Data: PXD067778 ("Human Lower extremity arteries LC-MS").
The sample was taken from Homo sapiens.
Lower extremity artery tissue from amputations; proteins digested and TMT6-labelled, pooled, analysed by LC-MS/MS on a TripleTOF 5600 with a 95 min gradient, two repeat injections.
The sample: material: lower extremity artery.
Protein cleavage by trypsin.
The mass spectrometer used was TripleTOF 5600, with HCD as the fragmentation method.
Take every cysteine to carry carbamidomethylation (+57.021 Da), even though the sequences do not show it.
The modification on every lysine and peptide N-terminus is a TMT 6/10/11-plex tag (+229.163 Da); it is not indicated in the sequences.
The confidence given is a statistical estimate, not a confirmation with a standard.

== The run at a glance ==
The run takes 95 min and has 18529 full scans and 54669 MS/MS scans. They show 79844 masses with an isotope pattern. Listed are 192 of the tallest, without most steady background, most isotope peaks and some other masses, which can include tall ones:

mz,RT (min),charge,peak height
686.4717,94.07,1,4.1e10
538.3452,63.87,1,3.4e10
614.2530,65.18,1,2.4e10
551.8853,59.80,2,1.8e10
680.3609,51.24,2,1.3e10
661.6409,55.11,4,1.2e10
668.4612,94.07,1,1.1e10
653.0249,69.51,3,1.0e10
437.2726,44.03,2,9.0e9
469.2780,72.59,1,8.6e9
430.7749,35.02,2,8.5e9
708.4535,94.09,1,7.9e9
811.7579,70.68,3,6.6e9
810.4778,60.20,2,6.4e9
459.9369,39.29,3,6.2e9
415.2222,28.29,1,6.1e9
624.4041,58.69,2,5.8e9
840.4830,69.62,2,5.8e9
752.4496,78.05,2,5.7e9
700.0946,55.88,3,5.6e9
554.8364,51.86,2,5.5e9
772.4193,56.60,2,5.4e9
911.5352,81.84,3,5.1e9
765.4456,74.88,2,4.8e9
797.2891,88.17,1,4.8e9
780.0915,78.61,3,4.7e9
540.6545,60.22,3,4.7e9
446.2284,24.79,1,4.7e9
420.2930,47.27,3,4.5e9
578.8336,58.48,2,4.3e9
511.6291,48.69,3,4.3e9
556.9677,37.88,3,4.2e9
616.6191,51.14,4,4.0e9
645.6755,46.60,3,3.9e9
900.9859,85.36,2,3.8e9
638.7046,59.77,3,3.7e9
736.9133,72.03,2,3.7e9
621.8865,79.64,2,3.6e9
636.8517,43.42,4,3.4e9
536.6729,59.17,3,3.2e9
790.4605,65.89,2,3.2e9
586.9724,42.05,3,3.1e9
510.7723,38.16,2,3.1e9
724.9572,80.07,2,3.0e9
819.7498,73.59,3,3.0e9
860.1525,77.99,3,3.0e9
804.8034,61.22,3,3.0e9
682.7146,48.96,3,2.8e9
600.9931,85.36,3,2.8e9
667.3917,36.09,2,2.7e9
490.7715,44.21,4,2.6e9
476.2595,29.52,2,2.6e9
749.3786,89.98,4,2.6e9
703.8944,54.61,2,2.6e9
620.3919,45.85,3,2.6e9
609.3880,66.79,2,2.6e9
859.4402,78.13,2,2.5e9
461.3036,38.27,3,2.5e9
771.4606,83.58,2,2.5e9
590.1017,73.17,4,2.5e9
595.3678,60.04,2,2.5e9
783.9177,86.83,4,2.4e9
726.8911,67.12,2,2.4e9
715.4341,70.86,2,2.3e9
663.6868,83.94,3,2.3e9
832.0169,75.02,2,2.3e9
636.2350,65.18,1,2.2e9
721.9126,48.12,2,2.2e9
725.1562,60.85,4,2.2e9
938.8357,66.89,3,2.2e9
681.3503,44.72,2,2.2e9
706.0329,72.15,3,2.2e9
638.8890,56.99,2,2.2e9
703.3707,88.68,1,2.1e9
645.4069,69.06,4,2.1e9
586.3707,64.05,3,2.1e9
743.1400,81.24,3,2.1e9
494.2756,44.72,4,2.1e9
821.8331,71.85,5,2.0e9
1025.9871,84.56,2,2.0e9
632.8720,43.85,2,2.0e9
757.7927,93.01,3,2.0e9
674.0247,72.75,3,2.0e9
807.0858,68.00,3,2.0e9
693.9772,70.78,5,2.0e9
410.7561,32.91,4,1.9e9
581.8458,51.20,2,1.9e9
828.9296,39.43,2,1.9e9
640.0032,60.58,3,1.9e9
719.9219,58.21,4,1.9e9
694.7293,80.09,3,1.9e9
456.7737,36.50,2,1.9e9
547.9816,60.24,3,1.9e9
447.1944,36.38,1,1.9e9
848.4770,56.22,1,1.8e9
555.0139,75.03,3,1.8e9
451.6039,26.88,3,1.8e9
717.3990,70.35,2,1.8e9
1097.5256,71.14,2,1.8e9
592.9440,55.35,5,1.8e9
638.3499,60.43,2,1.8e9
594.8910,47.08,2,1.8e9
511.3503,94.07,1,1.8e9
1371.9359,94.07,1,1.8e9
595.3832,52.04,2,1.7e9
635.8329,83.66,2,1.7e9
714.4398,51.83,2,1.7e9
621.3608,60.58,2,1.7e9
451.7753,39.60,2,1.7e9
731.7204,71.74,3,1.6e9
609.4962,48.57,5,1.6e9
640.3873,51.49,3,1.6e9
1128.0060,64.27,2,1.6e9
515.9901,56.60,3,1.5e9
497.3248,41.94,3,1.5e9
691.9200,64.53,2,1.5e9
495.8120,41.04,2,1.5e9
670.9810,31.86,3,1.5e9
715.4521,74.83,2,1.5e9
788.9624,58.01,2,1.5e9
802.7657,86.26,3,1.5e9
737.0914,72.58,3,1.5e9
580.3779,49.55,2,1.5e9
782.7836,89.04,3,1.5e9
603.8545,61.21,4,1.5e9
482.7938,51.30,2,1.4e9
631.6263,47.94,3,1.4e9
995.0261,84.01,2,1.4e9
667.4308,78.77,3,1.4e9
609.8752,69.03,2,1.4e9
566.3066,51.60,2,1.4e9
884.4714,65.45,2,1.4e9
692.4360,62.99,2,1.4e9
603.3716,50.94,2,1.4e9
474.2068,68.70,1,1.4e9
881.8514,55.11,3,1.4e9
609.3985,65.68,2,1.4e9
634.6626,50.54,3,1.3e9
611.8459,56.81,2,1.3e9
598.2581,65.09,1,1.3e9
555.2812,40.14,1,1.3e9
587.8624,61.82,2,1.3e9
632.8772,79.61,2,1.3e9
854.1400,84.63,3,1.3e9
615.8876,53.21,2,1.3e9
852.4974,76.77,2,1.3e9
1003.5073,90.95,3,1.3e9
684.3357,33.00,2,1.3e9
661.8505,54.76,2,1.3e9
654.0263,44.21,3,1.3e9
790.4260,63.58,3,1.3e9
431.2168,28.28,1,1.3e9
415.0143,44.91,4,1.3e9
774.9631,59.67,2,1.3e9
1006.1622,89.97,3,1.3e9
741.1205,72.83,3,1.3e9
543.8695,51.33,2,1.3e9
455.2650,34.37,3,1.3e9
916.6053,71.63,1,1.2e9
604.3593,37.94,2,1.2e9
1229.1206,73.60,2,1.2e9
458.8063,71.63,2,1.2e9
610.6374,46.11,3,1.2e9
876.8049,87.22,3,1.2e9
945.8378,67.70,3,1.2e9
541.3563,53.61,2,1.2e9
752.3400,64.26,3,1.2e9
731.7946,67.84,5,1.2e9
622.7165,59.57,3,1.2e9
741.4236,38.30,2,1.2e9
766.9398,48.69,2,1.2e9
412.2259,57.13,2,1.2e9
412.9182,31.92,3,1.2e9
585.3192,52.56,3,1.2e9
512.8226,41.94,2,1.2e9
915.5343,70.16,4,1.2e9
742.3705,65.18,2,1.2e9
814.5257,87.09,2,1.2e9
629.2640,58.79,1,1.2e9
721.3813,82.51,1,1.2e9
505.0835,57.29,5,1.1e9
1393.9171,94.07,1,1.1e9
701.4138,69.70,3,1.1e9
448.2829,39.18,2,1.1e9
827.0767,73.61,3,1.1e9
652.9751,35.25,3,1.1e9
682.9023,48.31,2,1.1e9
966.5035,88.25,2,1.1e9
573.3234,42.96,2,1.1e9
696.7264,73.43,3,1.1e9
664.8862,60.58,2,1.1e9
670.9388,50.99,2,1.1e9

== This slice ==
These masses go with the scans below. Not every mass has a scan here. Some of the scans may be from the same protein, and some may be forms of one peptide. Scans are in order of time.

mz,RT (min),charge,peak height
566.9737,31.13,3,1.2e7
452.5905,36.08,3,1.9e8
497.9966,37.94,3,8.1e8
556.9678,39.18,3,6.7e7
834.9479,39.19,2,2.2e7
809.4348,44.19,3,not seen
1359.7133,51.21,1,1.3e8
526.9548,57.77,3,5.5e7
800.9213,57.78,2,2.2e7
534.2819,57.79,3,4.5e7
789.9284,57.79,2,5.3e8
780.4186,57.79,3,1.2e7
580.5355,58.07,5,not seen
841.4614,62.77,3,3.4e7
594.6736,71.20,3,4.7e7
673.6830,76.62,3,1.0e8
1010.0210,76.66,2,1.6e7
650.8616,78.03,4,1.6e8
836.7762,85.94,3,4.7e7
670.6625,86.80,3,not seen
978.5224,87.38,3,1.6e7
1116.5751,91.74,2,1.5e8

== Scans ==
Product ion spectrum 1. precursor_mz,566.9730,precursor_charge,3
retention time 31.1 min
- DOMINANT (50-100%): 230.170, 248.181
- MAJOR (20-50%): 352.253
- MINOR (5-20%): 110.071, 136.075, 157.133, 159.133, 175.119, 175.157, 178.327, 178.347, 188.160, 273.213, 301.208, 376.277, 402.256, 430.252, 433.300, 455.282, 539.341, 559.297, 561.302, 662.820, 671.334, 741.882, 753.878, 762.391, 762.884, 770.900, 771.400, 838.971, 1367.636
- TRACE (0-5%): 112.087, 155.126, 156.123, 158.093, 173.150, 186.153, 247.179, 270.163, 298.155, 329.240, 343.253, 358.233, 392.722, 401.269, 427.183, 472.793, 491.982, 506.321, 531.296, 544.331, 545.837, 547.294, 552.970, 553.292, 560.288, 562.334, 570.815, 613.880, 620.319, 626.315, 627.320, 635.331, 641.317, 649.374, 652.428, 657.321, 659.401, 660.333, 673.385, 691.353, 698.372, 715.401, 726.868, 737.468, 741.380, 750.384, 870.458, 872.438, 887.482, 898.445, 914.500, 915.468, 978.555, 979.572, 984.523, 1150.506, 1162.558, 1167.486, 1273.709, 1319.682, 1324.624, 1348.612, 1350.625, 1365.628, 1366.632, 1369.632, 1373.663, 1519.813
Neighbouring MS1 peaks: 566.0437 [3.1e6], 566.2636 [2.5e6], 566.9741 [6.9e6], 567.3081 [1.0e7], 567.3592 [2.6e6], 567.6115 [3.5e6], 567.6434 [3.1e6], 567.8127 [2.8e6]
Peak labels: no ion series assigned
Peptide call: no peptide assigned

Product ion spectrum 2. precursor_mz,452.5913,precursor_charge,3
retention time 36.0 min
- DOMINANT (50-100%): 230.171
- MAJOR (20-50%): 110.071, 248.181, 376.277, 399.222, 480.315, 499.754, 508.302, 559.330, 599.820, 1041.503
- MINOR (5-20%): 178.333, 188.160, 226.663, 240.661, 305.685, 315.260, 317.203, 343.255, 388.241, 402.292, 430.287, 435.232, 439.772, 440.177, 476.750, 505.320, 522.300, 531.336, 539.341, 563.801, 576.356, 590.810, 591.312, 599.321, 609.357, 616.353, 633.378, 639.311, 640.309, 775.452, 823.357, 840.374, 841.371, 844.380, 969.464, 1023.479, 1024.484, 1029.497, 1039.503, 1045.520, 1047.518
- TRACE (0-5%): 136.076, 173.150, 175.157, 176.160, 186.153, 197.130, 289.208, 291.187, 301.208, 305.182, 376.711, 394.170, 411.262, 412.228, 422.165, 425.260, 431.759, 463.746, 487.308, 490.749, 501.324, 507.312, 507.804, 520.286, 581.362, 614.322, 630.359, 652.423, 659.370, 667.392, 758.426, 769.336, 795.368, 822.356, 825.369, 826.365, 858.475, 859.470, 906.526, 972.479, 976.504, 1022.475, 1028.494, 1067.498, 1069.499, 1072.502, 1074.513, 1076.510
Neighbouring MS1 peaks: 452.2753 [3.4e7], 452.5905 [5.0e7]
Peak labels: no ion series assigned
Peptide call: no reliable match

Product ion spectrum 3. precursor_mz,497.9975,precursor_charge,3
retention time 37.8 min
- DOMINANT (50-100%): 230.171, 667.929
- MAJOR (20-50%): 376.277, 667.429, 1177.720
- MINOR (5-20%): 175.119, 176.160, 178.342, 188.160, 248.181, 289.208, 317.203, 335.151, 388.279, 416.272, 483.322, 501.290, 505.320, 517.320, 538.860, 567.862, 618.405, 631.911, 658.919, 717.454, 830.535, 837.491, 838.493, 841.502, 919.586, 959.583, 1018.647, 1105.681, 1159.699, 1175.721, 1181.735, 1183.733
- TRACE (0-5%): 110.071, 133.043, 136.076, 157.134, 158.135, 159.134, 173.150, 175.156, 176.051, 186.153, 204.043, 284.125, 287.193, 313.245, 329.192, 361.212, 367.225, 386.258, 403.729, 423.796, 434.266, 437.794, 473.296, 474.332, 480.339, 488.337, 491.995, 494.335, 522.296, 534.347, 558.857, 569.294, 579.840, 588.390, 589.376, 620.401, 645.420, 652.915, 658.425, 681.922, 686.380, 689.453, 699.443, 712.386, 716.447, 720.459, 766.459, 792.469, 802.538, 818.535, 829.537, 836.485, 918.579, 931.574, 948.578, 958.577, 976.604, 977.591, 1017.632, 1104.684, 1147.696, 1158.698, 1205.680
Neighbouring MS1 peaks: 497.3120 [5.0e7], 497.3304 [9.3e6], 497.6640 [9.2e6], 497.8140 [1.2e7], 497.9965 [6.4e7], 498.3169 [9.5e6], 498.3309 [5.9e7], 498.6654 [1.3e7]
Peak labels:
y1	376.277
y2	505.320
y3	618.405
y4²⁺	488.337
y5²⁺	538.860
y6²⁺	588.390
b1	317.203
b2	416.272
b3	517.320
b4²⁺	437.794
b5²⁺	494.335
b6²⁺	558.857
a1	289.208
a2	388.279
prec-H2O³⁺	491.995
tag ion	230.171
Peptide call: SVTKLEK
Confidence: 99%
Other candidates: -
Protein: Tropomyosin alpha-1 chain (TPM1, P09493)

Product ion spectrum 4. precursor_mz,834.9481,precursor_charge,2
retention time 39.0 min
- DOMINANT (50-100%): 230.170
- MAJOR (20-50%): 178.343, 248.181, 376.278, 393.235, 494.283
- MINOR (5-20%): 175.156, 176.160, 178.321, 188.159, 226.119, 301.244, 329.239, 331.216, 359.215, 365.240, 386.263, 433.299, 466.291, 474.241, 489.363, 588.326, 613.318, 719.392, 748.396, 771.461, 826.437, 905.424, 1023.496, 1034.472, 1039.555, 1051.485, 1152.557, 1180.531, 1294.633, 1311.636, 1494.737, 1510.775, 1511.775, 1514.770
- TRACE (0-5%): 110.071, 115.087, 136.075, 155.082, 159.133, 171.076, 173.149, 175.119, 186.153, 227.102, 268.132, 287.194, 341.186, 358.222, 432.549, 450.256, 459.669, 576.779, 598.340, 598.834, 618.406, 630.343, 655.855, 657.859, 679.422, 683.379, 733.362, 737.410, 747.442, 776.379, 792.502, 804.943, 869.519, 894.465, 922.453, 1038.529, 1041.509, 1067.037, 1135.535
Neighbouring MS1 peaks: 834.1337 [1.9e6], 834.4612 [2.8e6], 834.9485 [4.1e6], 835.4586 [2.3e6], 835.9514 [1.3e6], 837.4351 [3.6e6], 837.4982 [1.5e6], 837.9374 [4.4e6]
Peak labels:
y1	376.278
y2	489.363
y3	618.406
y4	747.442
y6	1039.555
y7²⁺	598.340
y8²⁺	655.855
b1	359.215
b2	474.241
b3	630.343
b5	922.453
b6	1051.485
b7	1180.531
b3-NH3	613.318
b4-NH3	776.379
b5-NH3	905.424
b6-NH3	1034.472
a1	331.216
a6	1023.496
prec-NH3²⁺	826.437
Imm-Y	136.075
tag ion	230.170
Peptide call: EDRYEEEIK
Confidence: 99%
Other candidates: -
Protein: Tropomyosin alpha-1 chain (TPM1, P09493)

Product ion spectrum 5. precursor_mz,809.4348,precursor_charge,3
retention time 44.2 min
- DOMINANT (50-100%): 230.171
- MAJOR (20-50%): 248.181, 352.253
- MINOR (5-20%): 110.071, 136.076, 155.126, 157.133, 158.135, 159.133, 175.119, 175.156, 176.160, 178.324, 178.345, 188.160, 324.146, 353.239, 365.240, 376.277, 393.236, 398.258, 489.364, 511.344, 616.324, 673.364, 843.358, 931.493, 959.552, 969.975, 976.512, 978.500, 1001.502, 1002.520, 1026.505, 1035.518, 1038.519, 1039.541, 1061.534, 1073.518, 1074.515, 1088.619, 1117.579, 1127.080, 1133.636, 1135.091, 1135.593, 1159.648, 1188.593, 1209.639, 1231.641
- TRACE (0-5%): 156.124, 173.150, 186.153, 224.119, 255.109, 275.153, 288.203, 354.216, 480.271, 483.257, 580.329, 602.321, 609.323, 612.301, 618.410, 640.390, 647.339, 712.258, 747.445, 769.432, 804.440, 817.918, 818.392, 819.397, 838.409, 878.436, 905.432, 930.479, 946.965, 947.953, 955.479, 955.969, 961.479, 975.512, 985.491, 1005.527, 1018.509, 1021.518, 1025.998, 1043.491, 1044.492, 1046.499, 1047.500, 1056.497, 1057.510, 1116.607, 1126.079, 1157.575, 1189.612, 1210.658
Peak labels:
y1	376.277
y2	489.364
y3	618.410
y4	747.445
y6	1039.541
b1	393.236
b2	480.271
b5	1116.607
b6	1231.641
b6²⁺	616.324
b12²⁺	1025.998
y8-NH3²⁺	647.339
a1	365.240
a3	580.329
a5	1088.619
Imm-Y	136.076
tag ion	230.171
b12²⁺ 13C	1026.505
Peptide call: YSQKEDRYEEEIK + a sodium ion in place of a proton (+21.982 Da) (site open)
Confidence: 40%
Other candidates: -
Protein: Tropomyosin alpha-1 chain (TPM1, P09493), if the peptide is right

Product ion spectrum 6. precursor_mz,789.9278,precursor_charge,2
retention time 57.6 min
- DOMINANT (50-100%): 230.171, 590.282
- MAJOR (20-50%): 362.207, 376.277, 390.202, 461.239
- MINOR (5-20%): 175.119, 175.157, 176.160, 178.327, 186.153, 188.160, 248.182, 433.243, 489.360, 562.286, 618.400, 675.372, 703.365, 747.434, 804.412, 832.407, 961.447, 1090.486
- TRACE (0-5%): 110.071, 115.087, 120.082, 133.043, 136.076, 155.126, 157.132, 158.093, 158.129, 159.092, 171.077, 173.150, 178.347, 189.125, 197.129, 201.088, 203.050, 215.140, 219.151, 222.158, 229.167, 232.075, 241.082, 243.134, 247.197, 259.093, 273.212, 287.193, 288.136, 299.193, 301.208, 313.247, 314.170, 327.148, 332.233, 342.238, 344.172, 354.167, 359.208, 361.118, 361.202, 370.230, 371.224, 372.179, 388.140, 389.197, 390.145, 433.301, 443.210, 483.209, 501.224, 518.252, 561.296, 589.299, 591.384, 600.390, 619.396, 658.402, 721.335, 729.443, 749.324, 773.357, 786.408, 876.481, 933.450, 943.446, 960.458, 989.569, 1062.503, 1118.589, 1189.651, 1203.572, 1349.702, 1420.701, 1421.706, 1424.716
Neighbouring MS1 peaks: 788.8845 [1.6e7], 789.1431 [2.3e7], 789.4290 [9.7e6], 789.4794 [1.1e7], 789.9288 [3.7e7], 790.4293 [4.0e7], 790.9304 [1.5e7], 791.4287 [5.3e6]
Peak labels:
y1	376.277
y2	489.360
y3	618.400
y4	747.434
y5	876.481
y6	989.569
y8	1189.651
b1	390.202
b2	461.239
b3	590.282
b4	703.365
b5	832.407
b6	961.447
b7	1090.486
b8	1203.572
y3-H2O	600.390
y4-H2O	729.443
b6-H2O	943.446
a1	362.207
a2	433.243
a3	562.286
a4	675.372
a5	804.412
a6	933.450
a7	1062.503
int(AE)	201.088
int(EL-CO)	215.140
int(EE-H2O)	241.082
int(EL)	243.134
int(EE)	259.093
int(AEL)	314.170
int(ELE-H2O)	354.167
int(ELE)	372.179
int(AELE)	443.210
Imm-C(cam)	133.043
tag ion	230.171
Peptide call: CAELEEELK
Confidence: 99%
Other candidates: -
Protein: Tropomyosin alpha-1 chain (TPM1, P09493)

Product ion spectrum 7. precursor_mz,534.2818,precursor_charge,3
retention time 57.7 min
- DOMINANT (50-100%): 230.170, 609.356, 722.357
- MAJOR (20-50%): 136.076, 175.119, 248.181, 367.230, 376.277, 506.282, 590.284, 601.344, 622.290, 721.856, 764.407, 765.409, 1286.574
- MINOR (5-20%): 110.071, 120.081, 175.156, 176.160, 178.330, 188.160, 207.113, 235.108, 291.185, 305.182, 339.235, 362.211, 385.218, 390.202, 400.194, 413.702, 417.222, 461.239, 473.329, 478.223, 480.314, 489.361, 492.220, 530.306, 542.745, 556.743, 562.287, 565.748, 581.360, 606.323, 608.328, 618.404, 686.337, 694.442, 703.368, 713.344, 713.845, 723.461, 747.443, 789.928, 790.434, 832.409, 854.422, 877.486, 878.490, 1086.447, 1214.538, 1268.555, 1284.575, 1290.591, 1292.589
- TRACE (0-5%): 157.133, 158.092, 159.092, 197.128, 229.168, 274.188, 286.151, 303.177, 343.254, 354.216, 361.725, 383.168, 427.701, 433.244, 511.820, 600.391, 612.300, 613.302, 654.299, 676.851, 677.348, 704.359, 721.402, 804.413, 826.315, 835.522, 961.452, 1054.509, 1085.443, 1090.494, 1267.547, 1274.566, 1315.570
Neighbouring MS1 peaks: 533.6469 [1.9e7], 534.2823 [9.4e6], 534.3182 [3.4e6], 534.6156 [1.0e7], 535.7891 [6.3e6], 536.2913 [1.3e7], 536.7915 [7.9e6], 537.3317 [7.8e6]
Relative to scan 6, the neutral mass is about 21.98 Da heavier. Shared peaks include that scan's b1, b2, b3, b4, b5, y1, y2 and y3.
Peak labels:
y1	376.277
y2	489.361
y3	618.404
y4²⁺	385.218
y6²⁺	506.282
y8²⁺	606.323
b1	390.202
b2	461.239
b3	590.284
b4	703.368
b5	832.409
y3-H2O	600.391
a1	362.211
a2	433.244
a3	562.287
a5	804.413
tag ion	230.170
Peptide call: CAELEEELK plus a sodium ion in place of a proton (+21.982 Da), site not determined
Confidence: 90%
Other candidates: -
Protein: Tropomyosin alpha-1 chain (TPM1, P09493)

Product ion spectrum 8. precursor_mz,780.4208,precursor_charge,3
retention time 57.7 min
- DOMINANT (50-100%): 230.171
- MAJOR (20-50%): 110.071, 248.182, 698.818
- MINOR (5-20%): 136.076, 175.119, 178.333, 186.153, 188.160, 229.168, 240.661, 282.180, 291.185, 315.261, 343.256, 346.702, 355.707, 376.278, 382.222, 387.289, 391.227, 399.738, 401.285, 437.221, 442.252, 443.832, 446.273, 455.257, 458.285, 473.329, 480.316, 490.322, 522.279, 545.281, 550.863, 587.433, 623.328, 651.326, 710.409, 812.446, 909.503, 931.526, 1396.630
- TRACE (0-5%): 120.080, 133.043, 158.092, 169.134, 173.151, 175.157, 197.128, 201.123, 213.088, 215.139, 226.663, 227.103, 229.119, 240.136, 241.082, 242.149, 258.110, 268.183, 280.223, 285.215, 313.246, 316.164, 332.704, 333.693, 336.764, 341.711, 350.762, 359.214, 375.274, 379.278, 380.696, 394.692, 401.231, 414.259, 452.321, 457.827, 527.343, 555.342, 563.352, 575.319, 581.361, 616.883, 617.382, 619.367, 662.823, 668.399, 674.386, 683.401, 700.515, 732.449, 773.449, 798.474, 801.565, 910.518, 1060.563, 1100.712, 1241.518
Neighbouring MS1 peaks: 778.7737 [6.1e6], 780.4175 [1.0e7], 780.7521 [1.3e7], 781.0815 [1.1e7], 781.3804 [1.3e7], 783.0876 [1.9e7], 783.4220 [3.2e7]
Peak labels:
y1	175.119
y4	446.273
y5	575.319
y6	674.386
y7	773.449
y9	931.526
y10	1060.563
b1	343.256
b2	480.316
b2²⁺	240.661
b3	581.361
b3²⁺	291.185
b4	710.409
b4²⁺	355.707
b5²⁺	391.227
b6	909.503
b6²⁺	455.257
y1-NH3	158.092
y3-NH3	316.164
y10-NH3²⁺	522.279
b3-H2O	563.352
b3-H2O²⁺	282.180
b4-H2O²⁺	346.702
b5-H2O²⁺	382.222
a1	315.261
a2	452.321
Imm-H	110.071
tag ion	230.171
Peptide call: LHTEAQIQEEGTVVELTGR
Confidence: 99%
Other candidates: -
Protein: Alpha-2-macroglobulin (A2M, P01023)
Likely co-fragmented peptide: EADRGDSGTYDLVLENK (3+, m/z 780.74): y1 376.278, y2 490.322, b3 545.281, y3 619.367, y4 732.449, b11 1396.630

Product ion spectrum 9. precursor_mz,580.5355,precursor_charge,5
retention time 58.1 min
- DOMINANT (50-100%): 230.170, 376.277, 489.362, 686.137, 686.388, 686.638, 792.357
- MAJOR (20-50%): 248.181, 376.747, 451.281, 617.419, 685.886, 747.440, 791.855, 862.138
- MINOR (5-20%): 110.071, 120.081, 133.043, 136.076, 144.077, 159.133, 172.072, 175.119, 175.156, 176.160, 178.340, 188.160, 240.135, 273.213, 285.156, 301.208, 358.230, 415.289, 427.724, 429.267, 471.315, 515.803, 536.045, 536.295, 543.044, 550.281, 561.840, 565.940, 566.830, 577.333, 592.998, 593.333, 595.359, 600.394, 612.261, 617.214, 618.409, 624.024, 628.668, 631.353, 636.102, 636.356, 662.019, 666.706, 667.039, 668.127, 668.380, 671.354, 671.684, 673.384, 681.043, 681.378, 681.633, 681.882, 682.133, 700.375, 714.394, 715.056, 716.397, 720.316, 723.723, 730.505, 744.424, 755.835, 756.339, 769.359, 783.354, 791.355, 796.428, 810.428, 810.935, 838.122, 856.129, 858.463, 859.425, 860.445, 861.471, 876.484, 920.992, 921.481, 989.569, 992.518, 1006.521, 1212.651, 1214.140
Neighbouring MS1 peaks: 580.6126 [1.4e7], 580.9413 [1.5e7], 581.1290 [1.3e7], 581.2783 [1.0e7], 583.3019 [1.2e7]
Peak labels:
y1	376.277
y2	489.362
y3	617.419
y4	730.505
y7²⁺	561.840
y12³⁺	666.706
b1	301.208
b2	429.267
b4²⁺	451.281
b5²⁺	515.803
b9³⁺	592.998
b11³⁺	673.384
b12³⁺	723.723
y3-NH3	600.394
a1	273.213
tag ion	230.170
b9³⁺ 13C	593.333
y12³⁺ 13C	667.039
Peptide call: AQKDEEKMEIQEIQLK and a sodium ion in place of a proton (+21.982 Da), position not fixed by the fragments
Confidence: 90%
Other candidates: -
Protein: Tropomyosin alpha-1 chain (TPM1, P09493)

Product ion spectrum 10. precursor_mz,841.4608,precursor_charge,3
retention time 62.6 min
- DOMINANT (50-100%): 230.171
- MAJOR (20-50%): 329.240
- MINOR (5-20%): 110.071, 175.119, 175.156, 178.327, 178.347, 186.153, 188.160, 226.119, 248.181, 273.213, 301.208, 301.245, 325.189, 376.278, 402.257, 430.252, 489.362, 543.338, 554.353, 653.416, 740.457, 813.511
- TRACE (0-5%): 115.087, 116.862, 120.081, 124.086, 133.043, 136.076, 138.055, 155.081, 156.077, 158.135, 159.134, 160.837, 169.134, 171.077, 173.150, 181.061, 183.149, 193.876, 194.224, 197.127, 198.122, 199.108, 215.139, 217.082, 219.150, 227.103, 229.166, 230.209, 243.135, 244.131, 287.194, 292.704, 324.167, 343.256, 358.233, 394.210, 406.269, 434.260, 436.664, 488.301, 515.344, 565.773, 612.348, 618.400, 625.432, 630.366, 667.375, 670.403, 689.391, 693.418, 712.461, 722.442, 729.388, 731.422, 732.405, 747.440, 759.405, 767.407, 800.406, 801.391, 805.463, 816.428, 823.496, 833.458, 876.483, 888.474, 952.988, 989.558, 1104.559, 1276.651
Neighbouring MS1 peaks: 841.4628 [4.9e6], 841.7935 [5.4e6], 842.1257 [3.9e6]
Relative to scan 6, this peptide measures about 943.52 Da heavier. Shared peaks include that scan's y1, y2, y3, y4, y5 and y6.
Peak labels:
y1	376.278
y2	489.362
y3	618.400
y4	747.440
y5	876.483
y6	989.558
b1	301.208
b2	430.252
b3	543.338
b4	630.366
b5	759.405
b6	816.428
b8²⁺	667.375
b10²⁺	767.407
b12²⁺	888.474
b13²⁺	952.988
b4-H2O	612.348
a1	273.213
a2	402.257
a3	515.344
Imm-C(cam)	133.043
tag ion	230.171
Peptide call: AELSEGKCAELEEELK
Confidence: 99%
Other candidates: -
Protein: Tropomyosin alpha-1 chain (TPM1, P09493)

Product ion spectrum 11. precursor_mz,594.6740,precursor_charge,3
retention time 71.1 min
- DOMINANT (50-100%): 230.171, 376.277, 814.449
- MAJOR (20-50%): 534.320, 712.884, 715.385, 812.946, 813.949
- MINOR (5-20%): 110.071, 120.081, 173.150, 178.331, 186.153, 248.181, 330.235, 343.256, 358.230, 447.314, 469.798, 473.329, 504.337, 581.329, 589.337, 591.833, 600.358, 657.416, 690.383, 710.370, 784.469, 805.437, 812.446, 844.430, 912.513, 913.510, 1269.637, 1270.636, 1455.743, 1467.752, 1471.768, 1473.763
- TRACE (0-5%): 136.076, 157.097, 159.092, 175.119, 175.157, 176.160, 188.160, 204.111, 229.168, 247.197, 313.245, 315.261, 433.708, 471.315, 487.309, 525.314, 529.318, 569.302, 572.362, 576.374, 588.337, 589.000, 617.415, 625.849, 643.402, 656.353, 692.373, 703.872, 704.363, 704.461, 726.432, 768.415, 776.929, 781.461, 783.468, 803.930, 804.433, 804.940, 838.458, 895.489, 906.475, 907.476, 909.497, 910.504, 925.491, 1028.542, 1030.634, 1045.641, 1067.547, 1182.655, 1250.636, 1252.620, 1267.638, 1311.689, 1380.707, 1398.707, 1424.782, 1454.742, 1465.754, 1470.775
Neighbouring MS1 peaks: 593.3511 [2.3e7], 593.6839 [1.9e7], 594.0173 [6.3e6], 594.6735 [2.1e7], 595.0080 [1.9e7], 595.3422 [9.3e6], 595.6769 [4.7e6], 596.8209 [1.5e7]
Peak labels: no ion series assigned
Peptide call: none found

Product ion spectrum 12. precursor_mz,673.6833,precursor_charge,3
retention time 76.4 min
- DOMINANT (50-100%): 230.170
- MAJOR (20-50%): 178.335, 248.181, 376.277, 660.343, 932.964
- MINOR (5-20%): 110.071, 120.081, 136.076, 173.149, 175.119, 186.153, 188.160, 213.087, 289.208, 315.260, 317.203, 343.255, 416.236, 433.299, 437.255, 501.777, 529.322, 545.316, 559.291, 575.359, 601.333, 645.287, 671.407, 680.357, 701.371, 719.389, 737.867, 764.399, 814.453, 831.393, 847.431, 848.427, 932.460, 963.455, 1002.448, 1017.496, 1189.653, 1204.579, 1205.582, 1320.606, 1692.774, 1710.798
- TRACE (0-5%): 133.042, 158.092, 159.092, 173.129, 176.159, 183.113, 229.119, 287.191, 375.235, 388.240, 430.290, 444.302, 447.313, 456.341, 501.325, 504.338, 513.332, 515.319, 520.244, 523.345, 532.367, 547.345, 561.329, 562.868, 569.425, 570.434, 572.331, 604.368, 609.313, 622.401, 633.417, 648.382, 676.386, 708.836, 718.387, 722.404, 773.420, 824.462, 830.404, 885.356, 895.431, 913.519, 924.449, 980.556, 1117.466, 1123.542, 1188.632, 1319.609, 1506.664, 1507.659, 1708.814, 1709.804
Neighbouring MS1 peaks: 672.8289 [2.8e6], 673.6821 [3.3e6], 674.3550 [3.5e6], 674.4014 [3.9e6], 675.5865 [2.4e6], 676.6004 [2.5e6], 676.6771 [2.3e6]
Peak labels:
y1	376.277
y2	504.338
y6²⁺	501.777
y7²⁺	559.291
y9²⁺	680.357
y10²⁺	737.867
b1	317.203
b2	430.290
b3	545.316
b4	660.343
b5	773.420
b7	1017.496
a1	289.208
Imm-Y	136.076
tag ion	230.170
Peptide call: SIDDLEDELYAQK with a sodium ion in place of a proton (+21.982 Da) (unlocalised)
Confidence: 90%
Other candidates: -
Protein: Tropomyosin alpha-1 chain (TPM1, P09493)

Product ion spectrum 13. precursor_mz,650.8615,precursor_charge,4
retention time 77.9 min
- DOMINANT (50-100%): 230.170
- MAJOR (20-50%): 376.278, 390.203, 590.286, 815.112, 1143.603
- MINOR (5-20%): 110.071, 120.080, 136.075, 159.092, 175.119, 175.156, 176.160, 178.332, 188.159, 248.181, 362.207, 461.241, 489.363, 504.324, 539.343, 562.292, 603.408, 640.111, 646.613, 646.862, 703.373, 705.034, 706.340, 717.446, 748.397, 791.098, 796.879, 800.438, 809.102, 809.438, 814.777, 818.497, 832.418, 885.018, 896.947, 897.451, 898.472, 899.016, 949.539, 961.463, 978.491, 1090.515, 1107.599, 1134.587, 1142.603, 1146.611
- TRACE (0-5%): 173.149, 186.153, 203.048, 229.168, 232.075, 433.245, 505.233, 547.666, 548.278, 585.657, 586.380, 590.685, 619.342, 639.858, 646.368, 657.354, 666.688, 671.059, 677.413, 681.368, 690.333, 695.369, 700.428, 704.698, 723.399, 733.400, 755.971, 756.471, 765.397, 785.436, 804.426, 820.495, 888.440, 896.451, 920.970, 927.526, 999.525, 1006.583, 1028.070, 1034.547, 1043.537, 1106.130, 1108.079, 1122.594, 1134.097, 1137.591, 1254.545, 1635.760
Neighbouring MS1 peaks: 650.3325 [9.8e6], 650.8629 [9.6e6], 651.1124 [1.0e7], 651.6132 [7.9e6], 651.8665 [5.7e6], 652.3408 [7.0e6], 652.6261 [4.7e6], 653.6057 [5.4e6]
Peak labels: no ion series assigned
Peptide call: no reliable match

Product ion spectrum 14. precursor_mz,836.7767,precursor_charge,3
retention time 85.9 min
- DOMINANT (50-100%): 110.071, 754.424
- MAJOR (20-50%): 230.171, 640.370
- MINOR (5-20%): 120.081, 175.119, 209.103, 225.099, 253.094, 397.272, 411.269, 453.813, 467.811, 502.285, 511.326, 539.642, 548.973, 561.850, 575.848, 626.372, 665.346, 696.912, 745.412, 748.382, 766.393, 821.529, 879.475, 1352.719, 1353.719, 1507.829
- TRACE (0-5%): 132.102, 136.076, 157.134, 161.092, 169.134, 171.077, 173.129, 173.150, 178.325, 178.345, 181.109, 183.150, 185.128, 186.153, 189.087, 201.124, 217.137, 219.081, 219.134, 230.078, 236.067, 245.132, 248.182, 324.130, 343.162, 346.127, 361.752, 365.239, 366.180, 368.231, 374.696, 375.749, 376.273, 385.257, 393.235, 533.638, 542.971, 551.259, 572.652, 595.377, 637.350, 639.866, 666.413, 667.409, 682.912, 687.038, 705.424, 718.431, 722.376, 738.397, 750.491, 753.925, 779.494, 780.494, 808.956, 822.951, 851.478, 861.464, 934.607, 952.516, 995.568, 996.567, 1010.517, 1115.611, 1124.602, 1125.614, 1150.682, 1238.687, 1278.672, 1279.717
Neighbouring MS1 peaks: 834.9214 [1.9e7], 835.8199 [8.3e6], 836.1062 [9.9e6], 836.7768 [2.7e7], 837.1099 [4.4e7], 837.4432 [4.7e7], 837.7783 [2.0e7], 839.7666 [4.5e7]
Peak labels:
y1	132.102
y2	219.134
b1	393.235
b2	750.491
b2²⁺	375.749
b3	821.529
b3²⁺	411.269
b4	934.607
b4²⁺	467.811
b5²⁺	511.326
b6	1150.682
b6²⁺	575.848
b7²⁺	640.370
b8²⁺	696.912
b9	1507.829
b9²⁺	754.424
b10²⁺	822.951
y2-H2O	201.124
b9-H2O²⁺	745.412
a1	365.239
int(AI-CO)	157.134
int(TS-CO)	161.092
int(TS-H2O)	171.077
int(HA-CO)	181.109
int(AI)	185.128
int(TS)	189.087
int(HA)	209.103
int(DH-CO)	225.099
int(ND)	230.078
int(DH)	253.094
int(DHA)	324.130
int(LND)	343.162
int(SEE)	346.127
int(LDH)	366.180
Imm-H	110.071
Imm-Y	136.076
tag ion	230.171
Peptide call: YKAISEELDHALNDMTSI
Confidence: 99%
Other candidates: -
Protein: Tropomyosin alpha-1 chain (TPM1, P09493) (or a close relative)

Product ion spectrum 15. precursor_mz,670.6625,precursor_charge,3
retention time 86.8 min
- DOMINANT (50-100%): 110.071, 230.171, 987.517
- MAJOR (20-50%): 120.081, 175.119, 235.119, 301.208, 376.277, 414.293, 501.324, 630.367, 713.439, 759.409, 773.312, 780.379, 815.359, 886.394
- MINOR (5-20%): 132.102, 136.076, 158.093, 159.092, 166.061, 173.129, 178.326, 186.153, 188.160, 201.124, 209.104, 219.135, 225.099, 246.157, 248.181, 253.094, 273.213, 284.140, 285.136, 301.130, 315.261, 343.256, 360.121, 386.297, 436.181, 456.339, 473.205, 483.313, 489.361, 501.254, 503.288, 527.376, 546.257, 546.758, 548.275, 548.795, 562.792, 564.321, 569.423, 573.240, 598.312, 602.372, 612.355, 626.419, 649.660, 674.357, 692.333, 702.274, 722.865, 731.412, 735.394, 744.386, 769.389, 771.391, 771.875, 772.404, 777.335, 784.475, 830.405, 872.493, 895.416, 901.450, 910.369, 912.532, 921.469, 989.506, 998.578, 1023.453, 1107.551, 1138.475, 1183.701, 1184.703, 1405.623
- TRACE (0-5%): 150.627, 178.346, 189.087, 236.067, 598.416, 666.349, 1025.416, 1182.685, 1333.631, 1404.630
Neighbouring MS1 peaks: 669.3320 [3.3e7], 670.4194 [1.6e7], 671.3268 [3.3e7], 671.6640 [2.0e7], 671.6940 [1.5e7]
Peak labels:
y1	132.102
y2	219.135
y6	702.274
y7	815.359
y8	886.394
y9	1023.453
y10	1138.475
b1	301.208
b2	414.293
b3	501.324
b4	630.367
b5	759.409
b6	872.493
b7	987.517
b8²⁺	562.792
b9²⁺	598.312
b12²⁺	780.379
y2-H2O	201.124
b3-H2O	483.313
b4-H2O	612.355
a1	273.213
a2	386.297
a4	602.372
a5	731.412
int(TS)	189.087
int(HA)	209.104
int(DH-CO)	225.099
int(DH)	253.094
int(ALND[Cation:Na])	436.181
Imm-H	110.071
tag ion	230.171
Peptide call: AISEELDHALNDMTSI + a sodium ion in place of a proton (+21.982 Da) (site open)
Confidence: 90%
Other candidates: -
Protein: Tropomyosin alpha-1 chain (TPM1, P09493) (or a close relative)

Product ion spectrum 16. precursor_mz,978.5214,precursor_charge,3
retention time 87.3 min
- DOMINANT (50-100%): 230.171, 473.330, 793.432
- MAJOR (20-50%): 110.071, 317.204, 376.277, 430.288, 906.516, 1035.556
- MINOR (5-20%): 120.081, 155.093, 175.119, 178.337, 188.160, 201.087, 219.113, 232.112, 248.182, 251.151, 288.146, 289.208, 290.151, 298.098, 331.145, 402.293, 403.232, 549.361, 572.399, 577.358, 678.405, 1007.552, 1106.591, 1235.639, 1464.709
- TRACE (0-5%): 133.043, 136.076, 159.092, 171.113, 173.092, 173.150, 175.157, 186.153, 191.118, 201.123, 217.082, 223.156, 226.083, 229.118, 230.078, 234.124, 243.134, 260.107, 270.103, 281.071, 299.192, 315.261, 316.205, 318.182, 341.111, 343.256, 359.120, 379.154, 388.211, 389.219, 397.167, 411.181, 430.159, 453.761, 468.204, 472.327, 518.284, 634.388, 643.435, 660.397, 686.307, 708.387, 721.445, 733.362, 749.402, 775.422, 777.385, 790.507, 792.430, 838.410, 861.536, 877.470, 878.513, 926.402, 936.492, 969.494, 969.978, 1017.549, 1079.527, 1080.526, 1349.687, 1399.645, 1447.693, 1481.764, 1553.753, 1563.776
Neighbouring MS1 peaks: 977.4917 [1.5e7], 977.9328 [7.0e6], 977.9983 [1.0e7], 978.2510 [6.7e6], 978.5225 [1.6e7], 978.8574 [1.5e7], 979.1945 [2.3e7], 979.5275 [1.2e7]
Peak labels:
y1	376.277
y2	473.330
y3	572.399
y4	643.435
y5	790.507
y6	861.536
b1	317.204
b2	430.288
b3	577.358
b4	678.405
b5	793.432
b6	906.516
b7	1035.556
b8	1106.591
b9	1235.639
b10	1349.687
b11	1464.709
b12	1563.776
b4-H2O	660.397
b5-H2O	775.422
b7-H2O	1017.549
b11-NH3	1447.693
a1	289.208
a2	402.293
a3	549.361
int(VA)	171.113
int(EA-CO)	173.092
int(AF-CO)	191.118
int(EA)	201.087
int(DL-CO)	201.123
int(TD)	217.082
int(AF)	219.113
int(LH-CO)	223.156
int(DL)	229.118
int(ND)	230.078
int(CV-CO)	232.112
int(LE)	243.134
int(LH)	251.151
int(CV)	260.107
int(HC-CO)	270.103
int(AFA)	290.151
int(HC)	298.098
int(VAF)	318.182
int(CVA)	331.145
int(END-H2O)	341.111
int(END)	359.120
int(VAFA)	389.219
int(HCV)	397.167
int(LHC)	411.181
int(AEND)	430.159
int(HCVA)	468.204
Imm-H	110.071
Imm-F	120.081
Imm-C(cam)	133.043
tag ion	230.171
Peptide call: SLFTDLEAENDVLHCVAFAVPK
Confidence: 99%
Other candidates: -
Protein: Alpha-2-macroglobulin (A2M, P01023)

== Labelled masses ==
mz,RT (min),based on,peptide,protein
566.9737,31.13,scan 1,unknown,-
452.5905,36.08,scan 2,unknown,-
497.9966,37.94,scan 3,SVTKLEK,TPM1
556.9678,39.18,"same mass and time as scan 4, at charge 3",EDRYEEEIK,TPM1
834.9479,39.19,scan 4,EDRYEEEIK,TPM1
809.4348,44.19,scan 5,"YSQKEDRYEEEIK and a sodium ion in place of a proton (+21.982 Da), position not fixed by the fragments (only a guess)","TPM1, if the peptide is right"
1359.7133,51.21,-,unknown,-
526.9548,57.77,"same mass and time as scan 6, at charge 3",CAELEEELK,TPM1
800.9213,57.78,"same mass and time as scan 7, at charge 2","CAELEEELK and a sodium ion in place of a proton (+21.982 Da), position not fixed by the fragments",TPM1
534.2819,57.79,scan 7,CAELEEELK with a sodium ion in place of a proton (+21.982 Da) (unlocalised),TPM1
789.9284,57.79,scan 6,CAELEEELK,TPM1
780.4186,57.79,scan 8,LHTEAQIQEEGTVVELTGR,A2M
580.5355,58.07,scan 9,"AQKDEEKMEIQEIQLK, carrying a sodium ion in place of a proton (+21.982 Da) at an undetermined site",TPM1
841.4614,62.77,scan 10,AELSEGKCAELEEELK,TPM1
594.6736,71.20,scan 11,unknown,-
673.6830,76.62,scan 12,"SIDDLEDELYAQK, carrying a sodium ion in place of a proton (+21.982 Da) at an undetermined site",TPM1
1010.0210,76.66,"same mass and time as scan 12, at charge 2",SIDDLEDELYAQK with a sodium ion in place of a proton (+21.982 Da) (unlocalised),TPM1
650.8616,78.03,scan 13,unknown,-
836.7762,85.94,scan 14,YKAISEELDHALNDMTSI,TPM1 (or a close relative)
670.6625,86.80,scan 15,"AISEELDHALNDMTSI plus a sodium ion in place of a proton (+21.982 Da), site not determined",TPM1 (or a close relative)
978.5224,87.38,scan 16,SLFTDLEAENDVLHCVAFAVPK,A2M
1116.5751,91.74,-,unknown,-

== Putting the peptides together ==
- Scans 3, 4, 6, 7, 9, 10, 12, 14 and 15: 8 peptides of Tropomyosin alpha-1 chain (TPM1, P09493). These scans cover residues 134-149, 183-198, 218-226, 245-264 and 267-284 of its 284 residues. 2 of the peptides could also come from a close relative. Scan 5 may belong here too.
- Scans 8 and 16: 2 peptides of Alpha-2-macroglobulin (A2M, P01023). These scans cover residues 72-93 and 320-338 of its 1474 residues.